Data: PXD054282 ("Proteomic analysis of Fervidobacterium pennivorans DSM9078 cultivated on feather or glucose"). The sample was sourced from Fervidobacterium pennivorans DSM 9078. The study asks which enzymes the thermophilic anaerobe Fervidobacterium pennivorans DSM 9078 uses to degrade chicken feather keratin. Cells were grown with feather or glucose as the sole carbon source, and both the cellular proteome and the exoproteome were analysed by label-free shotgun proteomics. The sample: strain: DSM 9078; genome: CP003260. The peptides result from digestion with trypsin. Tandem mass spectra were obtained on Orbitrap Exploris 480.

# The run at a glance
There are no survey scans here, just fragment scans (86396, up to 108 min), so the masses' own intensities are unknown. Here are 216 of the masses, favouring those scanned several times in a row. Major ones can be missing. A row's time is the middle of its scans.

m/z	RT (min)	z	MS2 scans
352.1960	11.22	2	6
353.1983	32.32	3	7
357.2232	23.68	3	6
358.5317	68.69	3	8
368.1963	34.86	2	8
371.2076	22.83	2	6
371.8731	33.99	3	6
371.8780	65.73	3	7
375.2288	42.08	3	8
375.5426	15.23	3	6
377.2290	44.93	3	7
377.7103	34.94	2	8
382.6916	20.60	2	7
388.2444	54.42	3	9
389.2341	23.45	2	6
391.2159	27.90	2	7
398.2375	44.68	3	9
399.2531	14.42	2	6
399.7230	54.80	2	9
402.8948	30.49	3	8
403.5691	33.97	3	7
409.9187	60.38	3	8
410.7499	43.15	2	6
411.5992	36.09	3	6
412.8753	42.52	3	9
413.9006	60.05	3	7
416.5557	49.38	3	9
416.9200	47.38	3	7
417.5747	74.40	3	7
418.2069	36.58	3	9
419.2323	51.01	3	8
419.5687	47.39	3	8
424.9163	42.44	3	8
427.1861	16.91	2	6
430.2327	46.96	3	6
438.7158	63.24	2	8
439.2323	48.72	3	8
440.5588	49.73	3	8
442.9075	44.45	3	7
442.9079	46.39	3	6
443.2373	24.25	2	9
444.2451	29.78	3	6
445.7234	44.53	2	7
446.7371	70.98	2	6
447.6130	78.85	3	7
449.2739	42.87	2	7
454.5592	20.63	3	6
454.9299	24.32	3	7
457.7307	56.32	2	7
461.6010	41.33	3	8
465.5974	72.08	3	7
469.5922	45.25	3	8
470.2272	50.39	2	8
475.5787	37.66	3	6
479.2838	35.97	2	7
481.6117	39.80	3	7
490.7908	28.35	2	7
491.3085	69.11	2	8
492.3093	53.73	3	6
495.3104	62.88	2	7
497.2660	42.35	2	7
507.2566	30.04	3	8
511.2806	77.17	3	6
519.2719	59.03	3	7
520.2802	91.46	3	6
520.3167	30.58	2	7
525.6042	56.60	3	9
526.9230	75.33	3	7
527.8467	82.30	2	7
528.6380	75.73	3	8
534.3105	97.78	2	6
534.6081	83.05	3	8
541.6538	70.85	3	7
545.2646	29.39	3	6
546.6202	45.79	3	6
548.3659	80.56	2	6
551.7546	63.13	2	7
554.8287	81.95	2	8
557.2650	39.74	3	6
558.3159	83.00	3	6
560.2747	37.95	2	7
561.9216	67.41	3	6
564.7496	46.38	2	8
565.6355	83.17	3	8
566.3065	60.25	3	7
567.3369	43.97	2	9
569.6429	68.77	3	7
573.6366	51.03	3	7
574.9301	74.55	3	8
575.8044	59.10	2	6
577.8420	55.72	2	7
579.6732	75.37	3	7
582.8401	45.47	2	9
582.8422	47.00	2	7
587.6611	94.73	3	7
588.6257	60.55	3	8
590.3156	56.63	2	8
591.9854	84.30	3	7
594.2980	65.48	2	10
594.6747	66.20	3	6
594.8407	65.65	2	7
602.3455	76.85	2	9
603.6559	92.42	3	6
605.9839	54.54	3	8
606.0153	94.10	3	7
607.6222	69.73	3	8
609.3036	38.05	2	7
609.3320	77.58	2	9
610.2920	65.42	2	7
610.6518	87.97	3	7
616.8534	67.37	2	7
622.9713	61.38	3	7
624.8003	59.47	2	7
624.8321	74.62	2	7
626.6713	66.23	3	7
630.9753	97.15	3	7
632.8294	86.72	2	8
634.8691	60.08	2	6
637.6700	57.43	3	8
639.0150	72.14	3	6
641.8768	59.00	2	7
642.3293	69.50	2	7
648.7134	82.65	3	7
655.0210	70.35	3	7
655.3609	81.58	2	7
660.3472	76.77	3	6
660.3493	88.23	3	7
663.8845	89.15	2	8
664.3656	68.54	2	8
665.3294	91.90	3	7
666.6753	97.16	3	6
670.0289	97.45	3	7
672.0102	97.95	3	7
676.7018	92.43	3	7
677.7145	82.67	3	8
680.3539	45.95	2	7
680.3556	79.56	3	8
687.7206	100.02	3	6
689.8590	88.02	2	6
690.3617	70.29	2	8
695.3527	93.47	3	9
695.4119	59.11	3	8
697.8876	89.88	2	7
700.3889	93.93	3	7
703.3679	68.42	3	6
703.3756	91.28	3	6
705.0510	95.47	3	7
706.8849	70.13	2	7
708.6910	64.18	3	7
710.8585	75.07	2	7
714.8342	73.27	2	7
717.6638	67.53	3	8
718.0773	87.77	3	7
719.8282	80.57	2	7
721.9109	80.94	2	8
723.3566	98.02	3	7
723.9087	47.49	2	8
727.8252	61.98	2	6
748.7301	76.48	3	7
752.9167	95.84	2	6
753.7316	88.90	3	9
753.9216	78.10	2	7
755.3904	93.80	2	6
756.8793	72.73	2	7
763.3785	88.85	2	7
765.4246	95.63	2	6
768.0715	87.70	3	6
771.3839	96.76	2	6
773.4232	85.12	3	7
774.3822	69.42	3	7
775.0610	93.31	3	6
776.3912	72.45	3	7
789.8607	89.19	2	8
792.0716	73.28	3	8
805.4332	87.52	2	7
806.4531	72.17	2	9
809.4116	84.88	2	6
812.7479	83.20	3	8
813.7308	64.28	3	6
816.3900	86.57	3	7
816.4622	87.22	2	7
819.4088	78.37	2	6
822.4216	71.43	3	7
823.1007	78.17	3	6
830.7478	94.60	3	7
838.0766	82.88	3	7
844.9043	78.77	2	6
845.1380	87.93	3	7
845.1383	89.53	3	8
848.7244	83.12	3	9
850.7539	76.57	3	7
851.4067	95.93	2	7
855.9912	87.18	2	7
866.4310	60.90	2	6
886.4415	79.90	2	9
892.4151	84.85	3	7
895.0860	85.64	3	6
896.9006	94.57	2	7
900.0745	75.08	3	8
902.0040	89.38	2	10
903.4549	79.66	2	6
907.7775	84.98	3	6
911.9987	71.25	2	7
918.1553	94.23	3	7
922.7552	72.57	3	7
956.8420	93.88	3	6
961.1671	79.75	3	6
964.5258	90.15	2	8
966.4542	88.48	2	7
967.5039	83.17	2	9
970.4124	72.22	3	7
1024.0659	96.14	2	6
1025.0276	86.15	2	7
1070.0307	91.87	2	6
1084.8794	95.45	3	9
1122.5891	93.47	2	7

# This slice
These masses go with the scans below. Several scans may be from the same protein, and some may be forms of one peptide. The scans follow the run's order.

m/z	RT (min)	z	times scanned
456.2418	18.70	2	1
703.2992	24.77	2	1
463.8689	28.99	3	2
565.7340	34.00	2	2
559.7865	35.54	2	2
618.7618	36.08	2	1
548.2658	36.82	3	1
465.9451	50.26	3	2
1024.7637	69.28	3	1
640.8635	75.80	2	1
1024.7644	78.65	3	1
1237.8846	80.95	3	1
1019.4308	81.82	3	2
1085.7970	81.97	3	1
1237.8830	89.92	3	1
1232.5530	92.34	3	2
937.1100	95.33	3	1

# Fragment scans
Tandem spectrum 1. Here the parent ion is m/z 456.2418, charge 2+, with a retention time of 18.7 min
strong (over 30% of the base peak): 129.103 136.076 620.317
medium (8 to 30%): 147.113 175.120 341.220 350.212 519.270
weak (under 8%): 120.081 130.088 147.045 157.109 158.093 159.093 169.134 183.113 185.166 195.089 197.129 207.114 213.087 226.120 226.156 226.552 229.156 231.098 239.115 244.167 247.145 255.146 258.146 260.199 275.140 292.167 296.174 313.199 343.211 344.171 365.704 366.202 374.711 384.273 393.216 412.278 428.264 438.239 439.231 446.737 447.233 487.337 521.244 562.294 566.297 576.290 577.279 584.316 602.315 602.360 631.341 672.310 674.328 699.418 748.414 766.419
Annotation:
- 175.120: y1+ +R
- 519.270: y4+ +GTW
- 620.317: y5+ +T
- 748.414: y6+ +K
- 374.711: y6++
- 292.167: b2+ +YK
- 393.216: b3+ +T
- 157.109: y1-H2O+
- 158.093: y1-NH3+
- 344.171: y2-NH3+
- 365.704: y6-H2O++
- 366.202: y6-NH3++
- 275.140: b2-NH3+
- 447.233: precursor-H2O++
- 136.076: imm(Y)
- 159.093: imm(W)
ID: YKTGTWR
ID confidence: fairly confident
Not ruled out: -

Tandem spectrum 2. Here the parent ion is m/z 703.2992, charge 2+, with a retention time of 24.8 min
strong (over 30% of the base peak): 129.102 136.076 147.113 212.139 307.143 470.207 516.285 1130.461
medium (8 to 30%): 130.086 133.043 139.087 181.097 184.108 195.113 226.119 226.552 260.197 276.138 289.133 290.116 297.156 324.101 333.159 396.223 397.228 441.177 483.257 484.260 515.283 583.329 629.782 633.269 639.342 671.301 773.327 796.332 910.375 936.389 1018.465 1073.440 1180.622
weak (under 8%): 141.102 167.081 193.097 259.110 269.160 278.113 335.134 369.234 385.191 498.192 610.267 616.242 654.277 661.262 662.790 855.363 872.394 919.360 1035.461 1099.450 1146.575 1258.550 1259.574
Annotation:
- 147.113: y1+ +K
- 307.143: y2+ +C[Carbamidomethyl]
- 470.207: y3+ +Y
- 633.269: y4+ +Y
- 796.332: y5+ +Y
- 910.375: y6+ +N
- 1073.440: y7+ +Y
- 1130.461: y8+ +G
- 1258.550: y9+ +K
- 629.782: y9++
- 276.138: b2+ +M[Oxidation]K
- 333.159: b3+ +G
- 610.267: b5+ +YN
- 773.327: b6+ +Y
- 936.389: b7+ +Y
- 1099.450: b8+ +Y
- 129.102: y1-H2O+
- 130.086: y1-NH3+
- 289.133: y2-H2O+
- 290.116: y2-NH3+
- 616.242: y4-NH3+
- 212.139: b2-CH4SO+
- 259.110: b2-NH3+
- 269.160: b3-CH4SO+
- 872.394: b7-CH4SO+
- 919.360: b7-NH3+
- 1035.461: b8-CH4SO+
- 671.301: precursor-CH4SO++
- 278.113: YN internal
- 324.101: YC[Carbamidomethyl] internal
- 335.134: GYN internal
- 441.177: YNY internal
- 133.043: imm(C(cam))
- 136.076: imm(Y)
ID: M[Oxidation]KGYNYYYC[Carbamidomethyl]K
ID confidence: confident
Not ruled out: -

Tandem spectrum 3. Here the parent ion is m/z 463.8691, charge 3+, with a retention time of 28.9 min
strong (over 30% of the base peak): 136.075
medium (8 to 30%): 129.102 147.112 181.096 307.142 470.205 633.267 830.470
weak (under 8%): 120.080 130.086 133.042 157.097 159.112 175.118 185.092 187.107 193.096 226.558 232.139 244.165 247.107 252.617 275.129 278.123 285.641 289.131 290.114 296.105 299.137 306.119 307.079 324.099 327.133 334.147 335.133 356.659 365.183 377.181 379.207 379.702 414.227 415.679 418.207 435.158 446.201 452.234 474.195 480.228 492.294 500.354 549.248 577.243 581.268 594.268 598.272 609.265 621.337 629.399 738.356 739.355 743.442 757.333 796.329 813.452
Against scan 2, the neutral mass is about 16.00 Da lighter. The peaks in common include that scan's y1+, y2+, y3+, y4+ and y5+. Shifted by that mass: that scan's b5+ to 594.268, b6+ to 757.333.
Annotation:
- 147.112: y1+ +K
- 307.142: y2+ +C[Carbamidomethyl]
- 470.205: y3+ +Y
- 633.267: y4+ +Y
- 796.329: y5+ +Y
- 480.228: b4+
- 594.268: b5+ +N
- 757.333: b6+ +Y
- 129.102: y1-H2O+
- 130.086: y1-NH3+
- 289.131: y2-H2O+
- 290.114: y2-NH3+
- 577.243: b5-NH3+
- 452.234: a4+
- 296.105: YC[Carbamidomethyl]-CO internal
- 299.137: YY-CO internal
- 324.099: YC[Carbamidomethyl] internal
- 327.133: YY internal
- 335.133: GYN internal
- 133.042: imm(C(cam))
- 136.075: imm(Y)
ID: MKGYNYYYC[Carbamidomethyl]K
ID confidence: confident
Not ruled out: -
Likely co-fragmented peptide: PSNEVIIR (2+, m/z 464.26): y1+ 175.118, b2+ 185.092, y4+ 500.354, y5+ 629.399, y6+ 743.442, y7+ 830.470

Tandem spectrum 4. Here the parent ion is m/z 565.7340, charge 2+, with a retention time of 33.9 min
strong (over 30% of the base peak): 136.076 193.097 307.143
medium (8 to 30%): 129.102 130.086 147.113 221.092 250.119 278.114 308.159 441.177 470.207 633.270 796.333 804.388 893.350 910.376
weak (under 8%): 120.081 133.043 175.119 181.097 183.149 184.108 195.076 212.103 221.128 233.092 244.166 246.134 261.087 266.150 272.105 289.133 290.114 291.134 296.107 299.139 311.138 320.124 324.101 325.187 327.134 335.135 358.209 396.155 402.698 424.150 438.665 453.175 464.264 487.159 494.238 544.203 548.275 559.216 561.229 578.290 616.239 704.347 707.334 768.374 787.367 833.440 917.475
Against scan 3, the neutral mass is about 259.13 Da lighter. Recurring here: scan 3's y1+, y2+, y3+, y4+ and y5+. Moved by the same mass: that scan's b4+ to 221.092 (b2+ here), b5+ to 335.135 (b3+ here).
Annotation:
- 147.113: y1+ +K
- 307.143: y2+ +C[Carbamidomethyl]
- 470.207: y3+ +Y
- 633.270: y4+ +Y
- 796.333: y5+ +Y
- 910.376: y6+ +N
- 221.092: b2+ +GY
- 335.135: b3+ +N
- 129.102: y1-H2O+
- 130.086: y1-NH3+
- 289.133: y2-H2O+
- 290.114: y2-NH3+
- 453.175: y3-NH3+
- 616.239: y4-NH3+
- 893.350: y6-NH3+
- 193.097: a2+
- 250.119: YN-CO internal
- 278.114: YN internal
- 296.107: YC[Carbamidomethyl]-CO internal
- 299.139: YY-CO internal
- 324.101: YC[Carbamidomethyl] internal
- 327.134: YY internal
- 441.177: YNY internal
- 133.043: imm(C(cam))
- 136.076: imm(Y)
ID: GYNYYYC[Carbamidomethyl]K
ID confidence: confident
Not ruled out: -
Likely co-fragmented peptide: NPLPEGYNPK (2+, m/z 564.79): b2+ 212.103, y2+ 244.166, b3+ 325.187, y3+ 358.209, y5+ 578.290, y6+ 707.334, y7+ 804.388, y8+ 917.475

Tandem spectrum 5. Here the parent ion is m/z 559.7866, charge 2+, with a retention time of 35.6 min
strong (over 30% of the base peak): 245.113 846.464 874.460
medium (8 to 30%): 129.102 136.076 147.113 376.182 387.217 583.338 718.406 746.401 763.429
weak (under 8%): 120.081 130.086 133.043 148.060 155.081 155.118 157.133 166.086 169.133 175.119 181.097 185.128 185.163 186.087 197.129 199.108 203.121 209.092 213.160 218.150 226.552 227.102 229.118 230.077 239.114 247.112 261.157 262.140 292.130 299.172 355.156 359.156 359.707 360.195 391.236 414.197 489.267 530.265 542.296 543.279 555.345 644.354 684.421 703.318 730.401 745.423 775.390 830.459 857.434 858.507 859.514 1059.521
Annotation:
- 148.060: y1+ +E
- 245.113: y2+ +P
- 387.217: b3+ +VMR
- 583.338: b5+ +PV
- 746.401: b6+ +Y
- 874.460: b7+ +Q
- 227.102: y2-H2O+
- 857.434: b7-NH3+
- 203.121: a2+
- 555.345: a5+
- 718.406: a6+
- 846.464: a7+
- 169.133: PV-CO internal
- 197.129: PV internal
- 292.130: YQ internal
- 360.195: PVY internal
- 136.076: imm(Y)
ID: VMRPVYQPE
ID confidence: confident
Not ruled out: -

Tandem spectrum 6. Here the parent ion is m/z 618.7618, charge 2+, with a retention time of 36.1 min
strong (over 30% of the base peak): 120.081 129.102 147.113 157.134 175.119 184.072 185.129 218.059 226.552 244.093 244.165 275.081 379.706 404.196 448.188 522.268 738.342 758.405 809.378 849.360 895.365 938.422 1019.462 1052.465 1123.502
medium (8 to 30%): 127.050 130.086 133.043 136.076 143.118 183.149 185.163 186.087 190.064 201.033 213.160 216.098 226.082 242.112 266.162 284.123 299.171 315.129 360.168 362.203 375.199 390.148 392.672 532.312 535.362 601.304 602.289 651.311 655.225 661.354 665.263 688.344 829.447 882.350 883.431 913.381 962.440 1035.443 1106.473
Annotation:
- 147.113: y1+ +K
- 244.165: y2+ +P
- 404.196: y3+ +C[Carbamidomethyl]
- 849.360: y7+
- 962.440: y8+ +L
- 1019.462: y9+ +G
- 218.059: b2+ +GC[Carbamidomethyl]
- 275.081: b3+ +G
- 129.102: y1-H2O+
- 130.086: y1-NH3+
- 190.064: a2+
- 133.043: imm(C(cam))
ID: GC[Carbamidomethyl]GLC[Carbamidomethyl]AN[Deamidated]VC[Carbamidomethyl]PK
ID confidence: fairly confident
Not ruled out: -

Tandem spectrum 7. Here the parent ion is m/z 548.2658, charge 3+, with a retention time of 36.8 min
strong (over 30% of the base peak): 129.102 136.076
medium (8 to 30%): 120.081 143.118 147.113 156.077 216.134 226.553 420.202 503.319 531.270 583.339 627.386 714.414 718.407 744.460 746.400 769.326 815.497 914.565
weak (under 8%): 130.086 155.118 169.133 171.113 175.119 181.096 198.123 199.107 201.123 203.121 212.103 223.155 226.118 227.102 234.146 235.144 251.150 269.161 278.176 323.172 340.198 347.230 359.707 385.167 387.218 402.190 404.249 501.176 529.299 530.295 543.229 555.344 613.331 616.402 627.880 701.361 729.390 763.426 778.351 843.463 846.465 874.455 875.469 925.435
Against scan 5, this peptide measures about 524.22 Da heavier. Shared peaks include scan 5's b3+, b5+, b6+ and b7+. Moved by the same mass: scan 5's y2+ to 769.326 (y6+ here).
Annotation:
- 156.077: y1+ +H
- 269.161: y2+ +I
- 543.229: y4+ +NC[Carbamidomethyl]
- 769.326: y6+ +PE
- 385.167: y6++
- 387.218: b3+ +VMR
- 583.339: b5+ +PV
- 746.400: b6+ +Y
- 874.455: b7+ +Q
- 251.150: y2-H2O+
- 203.121: a2+
- 555.344: a5+
- 718.407: a6+
- 846.465: a7+
- 501.176: PENC[Carbamidomethyl] internal
- 136.076: imm(Y)
ID: VMRPVYQPENC[Carbamidomethyl]IH
ID confidence: confident
Not ruled out: -

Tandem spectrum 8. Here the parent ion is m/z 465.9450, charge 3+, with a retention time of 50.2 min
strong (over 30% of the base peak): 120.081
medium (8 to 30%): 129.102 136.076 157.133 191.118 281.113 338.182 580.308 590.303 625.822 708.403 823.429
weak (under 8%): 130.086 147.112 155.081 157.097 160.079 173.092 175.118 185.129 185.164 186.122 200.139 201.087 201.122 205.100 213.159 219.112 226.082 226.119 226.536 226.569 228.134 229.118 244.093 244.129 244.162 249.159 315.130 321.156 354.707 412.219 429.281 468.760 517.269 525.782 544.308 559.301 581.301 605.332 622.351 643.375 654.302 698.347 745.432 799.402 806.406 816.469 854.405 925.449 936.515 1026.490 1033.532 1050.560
Annotation:
- 147.112: y1+ +K
- 244.162: y2+ +P
- 429.281: y4+ +GK
- 544.308: y5+ +D
- 643.375: y6+ +V
- 129.102: y1-H2O+
- 130.086: y1-NH3+
- 622.351: b6-H2O+
ID: QAIVVEIVDGKPK
ID confidence: leaning
Not ruled out: -

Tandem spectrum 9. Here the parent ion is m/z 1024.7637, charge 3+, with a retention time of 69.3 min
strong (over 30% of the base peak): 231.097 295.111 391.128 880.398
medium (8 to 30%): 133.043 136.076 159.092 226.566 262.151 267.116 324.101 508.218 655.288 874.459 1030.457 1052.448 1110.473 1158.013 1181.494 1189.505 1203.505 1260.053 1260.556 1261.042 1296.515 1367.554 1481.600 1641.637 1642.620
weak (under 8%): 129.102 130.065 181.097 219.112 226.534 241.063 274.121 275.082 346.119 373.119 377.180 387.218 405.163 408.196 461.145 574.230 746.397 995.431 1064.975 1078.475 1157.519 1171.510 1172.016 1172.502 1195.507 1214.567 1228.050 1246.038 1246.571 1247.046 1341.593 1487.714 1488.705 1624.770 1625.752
Relative to scan 7, the neutral mass is about 1429.49 Da heavier. Recurring here: that scan's b3+, b6+ and b7+.
Annotation:
- 231.097: y2+ +PD
- 391.128: y3+ +C[Carbamidomethyl]
- 387.218: b3+ +VMR
- 746.397: b6+ +PVY
- 874.459: b7+ +Q
- 1487.714: b12+
- 1624.770: b13+ +H
- 1030.457: b16++ +C[Carbamidomethyl]M[Oxidation]Q
- 1110.473: b17++ +C[Carbamidomethyl]
- 1203.505: b18++ +W
- 1260.053: b19++ +L
- 1341.593: b20++ +Y
- 373.119: y3-H2O+
- 133.043: imm(C(cam))
- 136.076: imm(Y)
- 159.092: imm(W)
- 1260.556: b19++ 13C
- 1488.705: b12+ 13C
ID: VMRPVYQPENC[Carbamidomethyl]IHC[Carbamidomethyl]M[Oxidation]QC[Carbamidomethyl]WLYC[Carbamidomethyl]PD
ID confidence: confident
Not ruled out: -

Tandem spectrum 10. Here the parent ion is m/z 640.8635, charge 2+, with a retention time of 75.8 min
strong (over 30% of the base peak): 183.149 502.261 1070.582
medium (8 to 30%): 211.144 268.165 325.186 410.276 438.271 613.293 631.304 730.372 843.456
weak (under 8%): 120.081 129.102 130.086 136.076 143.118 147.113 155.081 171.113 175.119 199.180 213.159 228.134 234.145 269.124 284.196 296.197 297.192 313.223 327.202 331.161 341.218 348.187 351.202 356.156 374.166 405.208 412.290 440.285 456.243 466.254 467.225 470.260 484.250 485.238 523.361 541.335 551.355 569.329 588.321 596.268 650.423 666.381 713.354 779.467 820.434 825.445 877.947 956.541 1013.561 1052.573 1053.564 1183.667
Annotation:
- 147.113: y1+ +K
- 234.145: y2+ +S
- 348.187: y3+ +N
- 405.208: y4+ +G
- 502.261: y5+ +P
- 631.304: y6+ +E
- 730.372: y7+ +V
- 843.456: y8+ +I
- 956.541: y9+ +L
- 1013.561: y10+ +G
- 1070.582: y11+ +G
- 1183.667: y12+ +I
- 211.144: b2+ +PI
- 268.165: b3+ +G
- 325.186: b4+ +G
- 438.271: b5+ +L
- 551.355: b6+ +I
- 650.423: b7+ +V
- 779.467: b8+ +E
- 129.102: y1-H2O+
- 130.086: y1-NH3+
- 331.161: y3-NH3+
- 484.250: y5-H2O+
- 485.238: y5-NH3+
- 613.293: y6-H2O+
- 825.445: y8-H2O+
- 470.260: y9-NH3++
- 1052.573: y11-H2O+
- 1053.564: y11-NH3+
- 183.149: a2+
- 297.192: a4+
- 410.276: a5+
- 523.361: a6+
- 143.118: IG-CO internal
- 155.081: PG internal
- 171.113: IG internal
- 213.159: IV internal
- 228.134: IGG internal
- 269.124: PGN internal
- 284.196: GLI internal
- 341.218: IGGL internal
- 356.156: PGNS internal
ID: PIGGLIVEPGNSK
ID confidence: confident
Not ruled out: -

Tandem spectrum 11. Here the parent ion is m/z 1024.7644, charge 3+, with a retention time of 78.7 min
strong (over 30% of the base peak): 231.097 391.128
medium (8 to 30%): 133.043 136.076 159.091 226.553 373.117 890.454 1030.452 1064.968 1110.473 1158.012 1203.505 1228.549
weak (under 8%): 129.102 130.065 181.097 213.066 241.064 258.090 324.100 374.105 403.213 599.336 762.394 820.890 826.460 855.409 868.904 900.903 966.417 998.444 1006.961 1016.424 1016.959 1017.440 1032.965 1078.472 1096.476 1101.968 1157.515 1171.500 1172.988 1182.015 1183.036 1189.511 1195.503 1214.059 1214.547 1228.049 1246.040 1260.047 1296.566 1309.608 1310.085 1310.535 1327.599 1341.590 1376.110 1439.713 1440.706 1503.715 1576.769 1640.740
The same precursor as scan 9, but 9 min later. A modification may sit on another residue here, which would move the fragments between the two sites. The peaks in common include that scan's b16++, b17++, b18++, b19++, b20++, y2+ and y3+.
Annotation:
- 231.097: y2+ +PD
- 391.128: y3+ +C[Carbamidomethyl]
- 403.213: b3+ +VM[Oxidation]R
- 599.336: b5+ +PV
- 762.394: b6+ +Y
- 890.454: b7+ +Q
- 1503.715: b12+
- 1640.740: b13+ +H
- 820.890: b13++
- 900.903: b14++ +C[Carbamidomethyl]
- 966.417: b15++ +M
- 1030.452: b16++ +Q
- 1110.473: b17++ +C[Carbamidomethyl]
- 1203.505: b18++ +W
- 1260.047: b19++ +L
- 1341.590: b20++ +Y
- 373.117: y3-H2O+
- 826.460: b7-CH4SO+
- 1439.713: b12-CH4SO+
- 1576.769: b13-CH4SO+
- 1101.968: b17-NH3++
- 258.090: C[Carbamidomethyl]P internal
- 324.100: YC[Carbamidomethyl] internal
- 133.043: imm(C(cam))
- 136.076: imm(Y)
- 159.091: imm(W)
- 1440.706: b12-CH4SO+ 13C
ID: VM[Oxidation]RPVYQPENC[Carbamidomethyl]IHC[Carbamidomethyl]MQC[Carbamidomethyl]WLYC[Carbamidomethyl]PD
ID confidence: confident
Not ruled out: -

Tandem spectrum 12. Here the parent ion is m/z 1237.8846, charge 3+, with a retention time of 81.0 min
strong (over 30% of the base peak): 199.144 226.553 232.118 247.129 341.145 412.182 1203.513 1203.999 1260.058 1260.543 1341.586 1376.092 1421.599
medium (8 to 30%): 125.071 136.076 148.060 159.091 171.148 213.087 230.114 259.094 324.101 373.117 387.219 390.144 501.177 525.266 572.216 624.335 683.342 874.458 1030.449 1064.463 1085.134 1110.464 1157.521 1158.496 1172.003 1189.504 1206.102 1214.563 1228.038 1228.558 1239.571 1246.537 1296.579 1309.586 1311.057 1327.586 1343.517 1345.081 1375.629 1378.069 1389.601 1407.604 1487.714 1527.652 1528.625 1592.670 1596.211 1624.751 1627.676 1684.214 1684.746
Against scan 11, the neutral mass is about 639.36 Da heavier. Recurring here: scan 11's b16++, b17++, b18++, b19++ and b20++.
Annotation:
- 148.060: y1+ +E
- 247.129: y2+ +V
- 387.219: b3+ +VMR
- 874.458: b7+
- 1487.714: b12+
- 1624.751: b13+ +H
- 1030.449: b16++ +C[Carbamidomethyl]M[Oxidation]Q
- 1110.464: b17++ +C[Carbamidomethyl]
- 1203.513: b18++ +W
- 1260.058: b19++ +L
- 1341.586: b20++ +Y
- 1421.599: b21++ +C[Carbamidomethyl]
- 1527.652: b23++ +PD
- 341.145: PEN internal
- 373.117: C[Carbamidomethyl]PD internal
- 412.182: PDQA internal
- 501.177: PENC[Carbamidomethyl] internal
- 525.266: PDQAI internal
- 624.335: PDQAIV internal
- 136.076: imm(Y)
- 159.091: imm(W)
ID: VMRPVYQPENC[Carbamidomethyl]IHC[Carbamidomethyl]M[Oxidation]QC[Carbamidomethyl]WLYC[Carbamidomethyl]PDQAIVVE
ID confidence: fairly confident
Not ruled out: -

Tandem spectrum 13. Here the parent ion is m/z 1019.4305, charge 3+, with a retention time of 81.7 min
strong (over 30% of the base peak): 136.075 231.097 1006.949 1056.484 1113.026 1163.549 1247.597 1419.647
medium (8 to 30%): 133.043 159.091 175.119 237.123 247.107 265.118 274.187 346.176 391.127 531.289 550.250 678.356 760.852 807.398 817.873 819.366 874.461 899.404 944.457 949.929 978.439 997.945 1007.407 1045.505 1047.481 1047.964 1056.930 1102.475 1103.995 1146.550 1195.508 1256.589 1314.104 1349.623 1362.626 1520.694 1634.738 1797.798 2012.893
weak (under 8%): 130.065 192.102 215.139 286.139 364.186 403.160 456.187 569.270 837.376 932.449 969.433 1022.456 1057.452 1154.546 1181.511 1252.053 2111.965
Against scan 9, this peptide measures about 16.00 Da lighter. Shared peaks include that scan's b7+, y2+ and y3+. Moved by the same mass, divided by the ion's charge: that scan's b16++ to 1022.456, b17++ to 1102.475, b18++ to 1195.508, b19++ to 1252.053.
Annotation:
- 231.097: y2+ +PD
- 391.127: y3+ +C[Carbamidomethyl]
- 874.461: b7+
- 1022.456: b16++
- 1102.475: b17++ +C[Carbamidomethyl]
- 1195.508: b18++ +W
- 1252.053: b19++ +L
- 133.043: imm(C(cam))
- 136.075: imm(Y)
- 159.091: imm(W)
ID: VMRPVYQPENC[Carbamidomethyl]IHC[Carbamidomethyl]MQC[Carbamidomethyl]WLYC[Carbamidomethyl]PD
ID confidence: fairly confident
Not ruled out: -

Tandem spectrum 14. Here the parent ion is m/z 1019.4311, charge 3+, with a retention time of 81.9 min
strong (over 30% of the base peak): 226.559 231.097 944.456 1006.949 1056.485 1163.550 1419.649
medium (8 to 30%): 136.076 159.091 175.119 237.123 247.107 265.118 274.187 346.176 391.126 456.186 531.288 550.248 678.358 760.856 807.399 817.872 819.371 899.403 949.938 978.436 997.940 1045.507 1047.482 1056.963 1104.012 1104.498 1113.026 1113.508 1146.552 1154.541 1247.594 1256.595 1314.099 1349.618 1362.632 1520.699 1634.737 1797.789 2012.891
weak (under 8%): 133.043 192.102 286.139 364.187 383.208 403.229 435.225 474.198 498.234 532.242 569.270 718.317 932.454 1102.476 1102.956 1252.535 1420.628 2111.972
The same precursor as scan 13 and at about the same time. Recurring here: that scan's b17++, y2+ and y3+.
Annotation:
- 231.097: y2+ +PD
- 391.126: y3+ +C[Carbamidomethyl]
- 1102.476: b17++
- 133.043: imm(C(cam))
- 136.076: imm(Y)
- 159.091: imm(W)
ID: VMRPVYQPENC[Carbamidomethyl]IHC[Carbamidomethyl]MQC[Carbamidomethyl]WLYC[Carbamidomethyl]PD
ID confidence: tentative
Not ruled out: -

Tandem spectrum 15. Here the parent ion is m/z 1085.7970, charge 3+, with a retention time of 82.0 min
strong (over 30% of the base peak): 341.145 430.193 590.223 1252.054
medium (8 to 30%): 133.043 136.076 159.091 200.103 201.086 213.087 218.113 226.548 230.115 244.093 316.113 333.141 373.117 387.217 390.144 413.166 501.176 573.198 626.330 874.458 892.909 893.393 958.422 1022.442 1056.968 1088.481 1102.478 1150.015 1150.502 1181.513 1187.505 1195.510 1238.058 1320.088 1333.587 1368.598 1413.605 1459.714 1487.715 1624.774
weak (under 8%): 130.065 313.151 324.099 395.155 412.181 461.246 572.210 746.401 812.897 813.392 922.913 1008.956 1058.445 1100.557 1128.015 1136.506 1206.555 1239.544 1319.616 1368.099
Against scan 13, this peptide measures about 199.10 Da heavier. The peaks in common include that scan's b7+, b16++, b17++, b18++ and b19++. Shifted by that mass: scan 13's y2+ to 430.193 (y4+ here), y3+ to 590.223 (y5+ here).
Annotation:
- 218.113: y2+ +QA
- 333.141: y3+ +D
- 430.193: y4+ +P
- 590.223: y5+ +C[Carbamidomethyl]
- 387.217: b3+ +VMR
- 746.401: b6+ +PVY
- 874.458: b7+ +Q
- 1100.557: b9+ +PE
- 1487.715: b12+ +NC[Carbamidomethyl]I
- 1624.774: b13+ +H
- 812.897: b13++
- 892.909: b14++ +C[Carbamidomethyl]
- 958.422: b15++ +M
- 1022.442: b16++ +Q
- 1102.478: b17++ +C[Carbamidomethyl]
- 1195.510: b18++ +W
- 1252.054: b19++ +L
- 1333.587: b20++ +Y
- 1413.605: b21++ +C[Carbamidomethyl]
- 200.103: y2-H2O+
- 201.086: y2-NH3+
- 316.113: y3-NH3+
- 412.181: y4-H2O+
- 413.166: y4-NH3+
- 572.210: y5-H2O+
- 573.198: y5-NH3+
- 1459.714: a12+
- 213.087: PD internal
- 244.093: EN internal
- 324.099: YC[Carbamidomethyl] internal
- 341.145: PEN internal
- 373.117: C[Carbamidomethyl]PD internal
- 501.176: PENC[Carbamidomethyl] internal
- 133.043: imm(C(cam))
- 136.076: imm(Y)
- 159.091: imm(W)
- 813.392: b13++ 13C
ID: VMRPVYQPENC[Carbamidomethyl]IHC[Carbamidomethyl]MQC[Carbamidomethyl]WLYC[Carbamidomethyl]PDQA
ID confidence: confident
Not ruled out: -

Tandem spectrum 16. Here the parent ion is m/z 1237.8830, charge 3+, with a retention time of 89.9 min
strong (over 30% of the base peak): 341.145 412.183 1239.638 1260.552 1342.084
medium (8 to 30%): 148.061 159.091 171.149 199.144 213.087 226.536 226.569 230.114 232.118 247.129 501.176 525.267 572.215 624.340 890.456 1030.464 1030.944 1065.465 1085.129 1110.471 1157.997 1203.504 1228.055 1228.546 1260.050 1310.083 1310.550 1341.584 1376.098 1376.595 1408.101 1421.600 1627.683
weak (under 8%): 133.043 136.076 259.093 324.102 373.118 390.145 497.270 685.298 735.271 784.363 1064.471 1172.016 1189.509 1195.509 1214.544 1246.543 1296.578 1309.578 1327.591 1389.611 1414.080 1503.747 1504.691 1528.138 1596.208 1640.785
The same precursor as scan 12, but 9 min later. A modification may sit on another residue here, which would move the fragments between the two sites. Recurring here: scan 12's b17++, b18++, b19++, b20++, b21++, y1+ and y2+.
Annotation:
- 148.061: y1+ +E
- 247.129: y2+ +V
- 890.456: b7+
- 1110.471: b17++
- 1203.504: b18++ +W
- 1260.050: b19++ +L
- 1341.584: b20++ +Y
- 1421.600: b21++ +C[Carbamidomethyl]
- 133.043: imm(C(cam))
- 136.076: imm(Y)
- 159.091: imm(W)
- 1260.552: b19++ 13C
- 1342.084: b20++ 13C
ID: VM[Oxidation]RPVYQPENC[Carbamidomethyl]IHC[Carbamidomethyl]MQC[Carbamidomethyl]WLYC[Carbamidomethyl]PDQAIVVE
ID confidence: fairly confident
Not ruled out: -

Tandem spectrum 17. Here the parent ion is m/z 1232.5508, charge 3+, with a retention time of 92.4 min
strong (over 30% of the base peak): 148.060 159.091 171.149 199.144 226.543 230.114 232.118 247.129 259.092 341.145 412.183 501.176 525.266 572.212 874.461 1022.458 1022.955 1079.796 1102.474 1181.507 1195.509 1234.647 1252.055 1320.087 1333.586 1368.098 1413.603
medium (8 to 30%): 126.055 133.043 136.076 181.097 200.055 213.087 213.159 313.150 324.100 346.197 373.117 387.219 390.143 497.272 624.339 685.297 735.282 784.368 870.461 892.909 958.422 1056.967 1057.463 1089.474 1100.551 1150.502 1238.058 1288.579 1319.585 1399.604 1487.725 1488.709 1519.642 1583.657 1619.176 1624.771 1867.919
Relative to scan 16, this peptide measures about 16.00 Da lighter. Recurring here: scan 16's y1+ and y2+. Shifted by that mass, divided by the ion's charge: that scan's b7+ to 874.461, b17++ to 1102.474, b18++ to 1195.509, b19++ to 1252.055, b20++ to 1333.586.
Annotation:
- 148.060: y1+ +E
- 247.129: y2+ +V
- 346.197: y3+ +V
- 870.461: y8+
- 387.219: b3+ +VMR
- 874.461: b7+
- 1100.551: b9+ +PE
- 1487.725: b12+ +NC[Carbamidomethyl]I
- 1624.771: b13+ +H
- 892.909: b14++ +C[Carbamidomethyl]
- 958.422: b15++ +M
- 1022.458: b16++ +Q
- 1102.474: b17++ +C[Carbamidomethyl]
- 1195.509: b18++ +W
- 1252.055: b19++ +L
- 1333.586: b20++ +Y
- 1413.603: b21++ +C[Carbamidomethyl]
- 1519.642: b23++ +PD
- 1583.657: b24++ +Q
- 1619.176: b25++ +A
- 341.145: PEN internal
- 373.117: C[Carbamidomethyl]PD internal
- 412.183: PDQA internal
- 501.176: PENC[Carbamidomethyl] internal
- 525.266: PDQAI internal
- 624.339: PDQAIV internal
- 133.043: imm(C(cam))
- 136.076: imm(Y)
- 159.091: imm(W)
- 1022.955: b16++ 13C
ID: VMRPVYQPENC[Carbamidomethyl]IHC[Carbamidomethyl]MQC[Carbamidomethyl]WLYC[Carbamidomethyl]PDQAIVVE
ID confidence: confident
Not ruled out: -

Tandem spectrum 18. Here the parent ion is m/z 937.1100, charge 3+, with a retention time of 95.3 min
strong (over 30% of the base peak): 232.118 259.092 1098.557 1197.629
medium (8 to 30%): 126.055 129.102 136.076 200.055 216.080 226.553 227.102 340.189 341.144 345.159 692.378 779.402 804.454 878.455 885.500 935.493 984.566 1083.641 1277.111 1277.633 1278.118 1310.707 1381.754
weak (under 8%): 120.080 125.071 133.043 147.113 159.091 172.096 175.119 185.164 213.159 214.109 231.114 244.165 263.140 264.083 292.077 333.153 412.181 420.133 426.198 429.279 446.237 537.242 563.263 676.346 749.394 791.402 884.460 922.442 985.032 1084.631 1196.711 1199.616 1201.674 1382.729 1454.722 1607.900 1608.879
Annotation:
- 147.113: y1+ +K
- 244.165: y2+ +P
- 429.279: y4+ +GK
- 885.500: y8+
- 984.566: y9+ +V
- 1083.641: y10+ +V
- 1196.711: y11+ +I
- 1607.900: y15+
- 804.454: y15++
- 884.460: y16++ +C[Carbamidomethyl]
- 292.077: b2+ +C[Carbamidomethyl]M
- 420.133: b3+ +Q
- 129.102: y1-H2O+
- 133.043: a1+
- 264.083: a2+
- 136.076: imm(Y)
- 159.091: imm(W)
ID: C[Carbamidomethyl]MQC[Carbamidomethyl]WLYC[Carbamidomethyl]PDQAIVVEIVDGKPK
ID confidence: confident
Not ruled out: -

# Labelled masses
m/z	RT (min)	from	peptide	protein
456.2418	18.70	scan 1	YKTGTWR	2-oxoacid:acceptor oxidoreductase, delta subunit, pyruvate/2-ketoisovalerate family (H9UCP7)
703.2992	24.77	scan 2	M[Oxidation]KGYNYYYC[Carbamidomethyl]K	2-oxoacid:acceptor oxidoreductase, delta subunit, pyruvate/2-ketoisovalerate family (H9UCP7)
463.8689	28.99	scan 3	MKGYNYYYC[Carbamidomethyl]K	2-oxoacid:acceptor oxidoreductase, delta subunit, pyruvate/2-ketoisovalerate family (H9UCP7)
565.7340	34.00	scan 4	GYNYYYC[Carbamidomethyl]K	2-oxoacid:acceptor oxidoreductase, delta subunit, pyruvate/2-ketoisovalerate family (H9UCP7)
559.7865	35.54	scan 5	VMRPVYQPE	2-oxoacid:acceptor oxidoreductase, delta subunit, pyruvate/2-ketoisovalerate family (H9UCP7)
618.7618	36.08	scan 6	GC[Carbamidomethyl]GLC[Carbamidomethyl]AN[Deamidated]VC[Carbamidomethyl]PK	2-oxoacid:acceptor oxidoreductase, delta subunit, pyruvate/2-ketoisovalerate family (H9UCP7)
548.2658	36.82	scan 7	VMRPVYQPENC[Carbamidomethyl]IH	2-oxoacid:acceptor oxidoreductase, delta subunit, pyruvate/2-ketoisovalerate family (H9UCP7)
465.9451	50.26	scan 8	QAIVVEIVDGKPK (uncertain)	2-oxoacid:acceptor oxidoreductase, delta subunit, pyruvate/2-ketoisovalerate family (H9UCP7), if the peptide is right
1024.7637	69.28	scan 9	VMRPVYQPENC[Carbamidomethyl]IHC[Carbamidomethyl]M[Oxidation]QC[Carbamidomethyl]WLYC[Carbamidomethyl]PD	2-oxoacid:acceptor oxidoreductase, delta subunit, pyruvate/2-ketoisovalerate family (H9UCP7)
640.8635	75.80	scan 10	PIGGLIVEPGNSK	2-oxoacid:acceptor oxidoreductase, delta subunit, pyruvate/2-ketoisovalerate family (H9UCP7)
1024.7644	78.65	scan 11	VM[Oxidation]RPVYQPENC[Carbamidomethyl]IHC[Carbamidomethyl]MQC[Carbamidomethyl]WLYC[Carbamidomethyl]PD	2-oxoacid:acceptor oxidoreductase, delta subunit, pyruvate/2-ketoisovalerate family (H9UCP7)
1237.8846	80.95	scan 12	VMRPVYQPENC[Carbamidomethyl]IHC[Carbamidomethyl]M[Oxidation]QC[Carbamidomethyl]WLYC[Carbamidomethyl]PDQAIVVE	2-oxoacid:acceptor oxidoreductase, delta subunit, pyruvate/2-ketoisovalerate family (H9UCP7)
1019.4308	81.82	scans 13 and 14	VMRPVYQPENC[Carbamidomethyl]IHC[Carbamidomethyl]MQC[Carbamidomethyl]WLYC[Carbamidomethyl]PD	2-oxoacid:acceptor oxidoreductase, delta subunit, pyruvate/2-ketoisovalerate family (H9UCP7)
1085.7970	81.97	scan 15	VMRPVYQPENC[Carbamidomethyl]IHC[Carbamidomethyl]MQC[Carbamidomethyl]WLYC[Carbamidomethyl]PDQA	2-oxoacid:acceptor oxidoreductase, delta subunit, pyruvate/2-ketoisovalerate family (H9UCP7)
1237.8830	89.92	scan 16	VM[Oxidation]RPVYQPENC[Carbamidomethyl]IHC[Carbamidomethyl]MQC[Carbamidomethyl]WLYC[Carbamidomethyl]PDQAIVVE	2-oxoacid:acceptor oxidoreductase, delta subunit, pyruvate/2-ketoisovalerate family (H9UCP7)
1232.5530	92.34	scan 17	VMRPVYQPENC[Carbamidomethyl]IHC[Carbamidomethyl]MQC[Carbamidomethyl]WLYC[Carbamidomethyl]PDQAIVVE	2-oxoacid:acceptor oxidoreductase, delta subunit, pyruvate/2-ketoisovalerate family (H9UCP7)
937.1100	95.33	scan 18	C[Carbamidomethyl]MQC[Carbamidomethyl]WLYC[Carbamidomethyl]PDQAIVVEIVDGKPK	2-oxoacid:acceptor oxidoreductase, delta subunit, pyruvate/2-ketoisovalerate family (H9UCP7)

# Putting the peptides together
- Scans 1, 2, 3, 4, 5, 6, 7, 9, 10, 11, 12, 13, 15, 16, 17 and 18: 11 peptides of 2-oxoacid:acceptor oxidoreductase, delta subunit, pyruvate/2-ketoisovalerate family (Ferpe_1202, H9UCP7). These scans cover residues 11-23 and 25-88 of its 116 residues. Scans 8 and 14 may belong here too.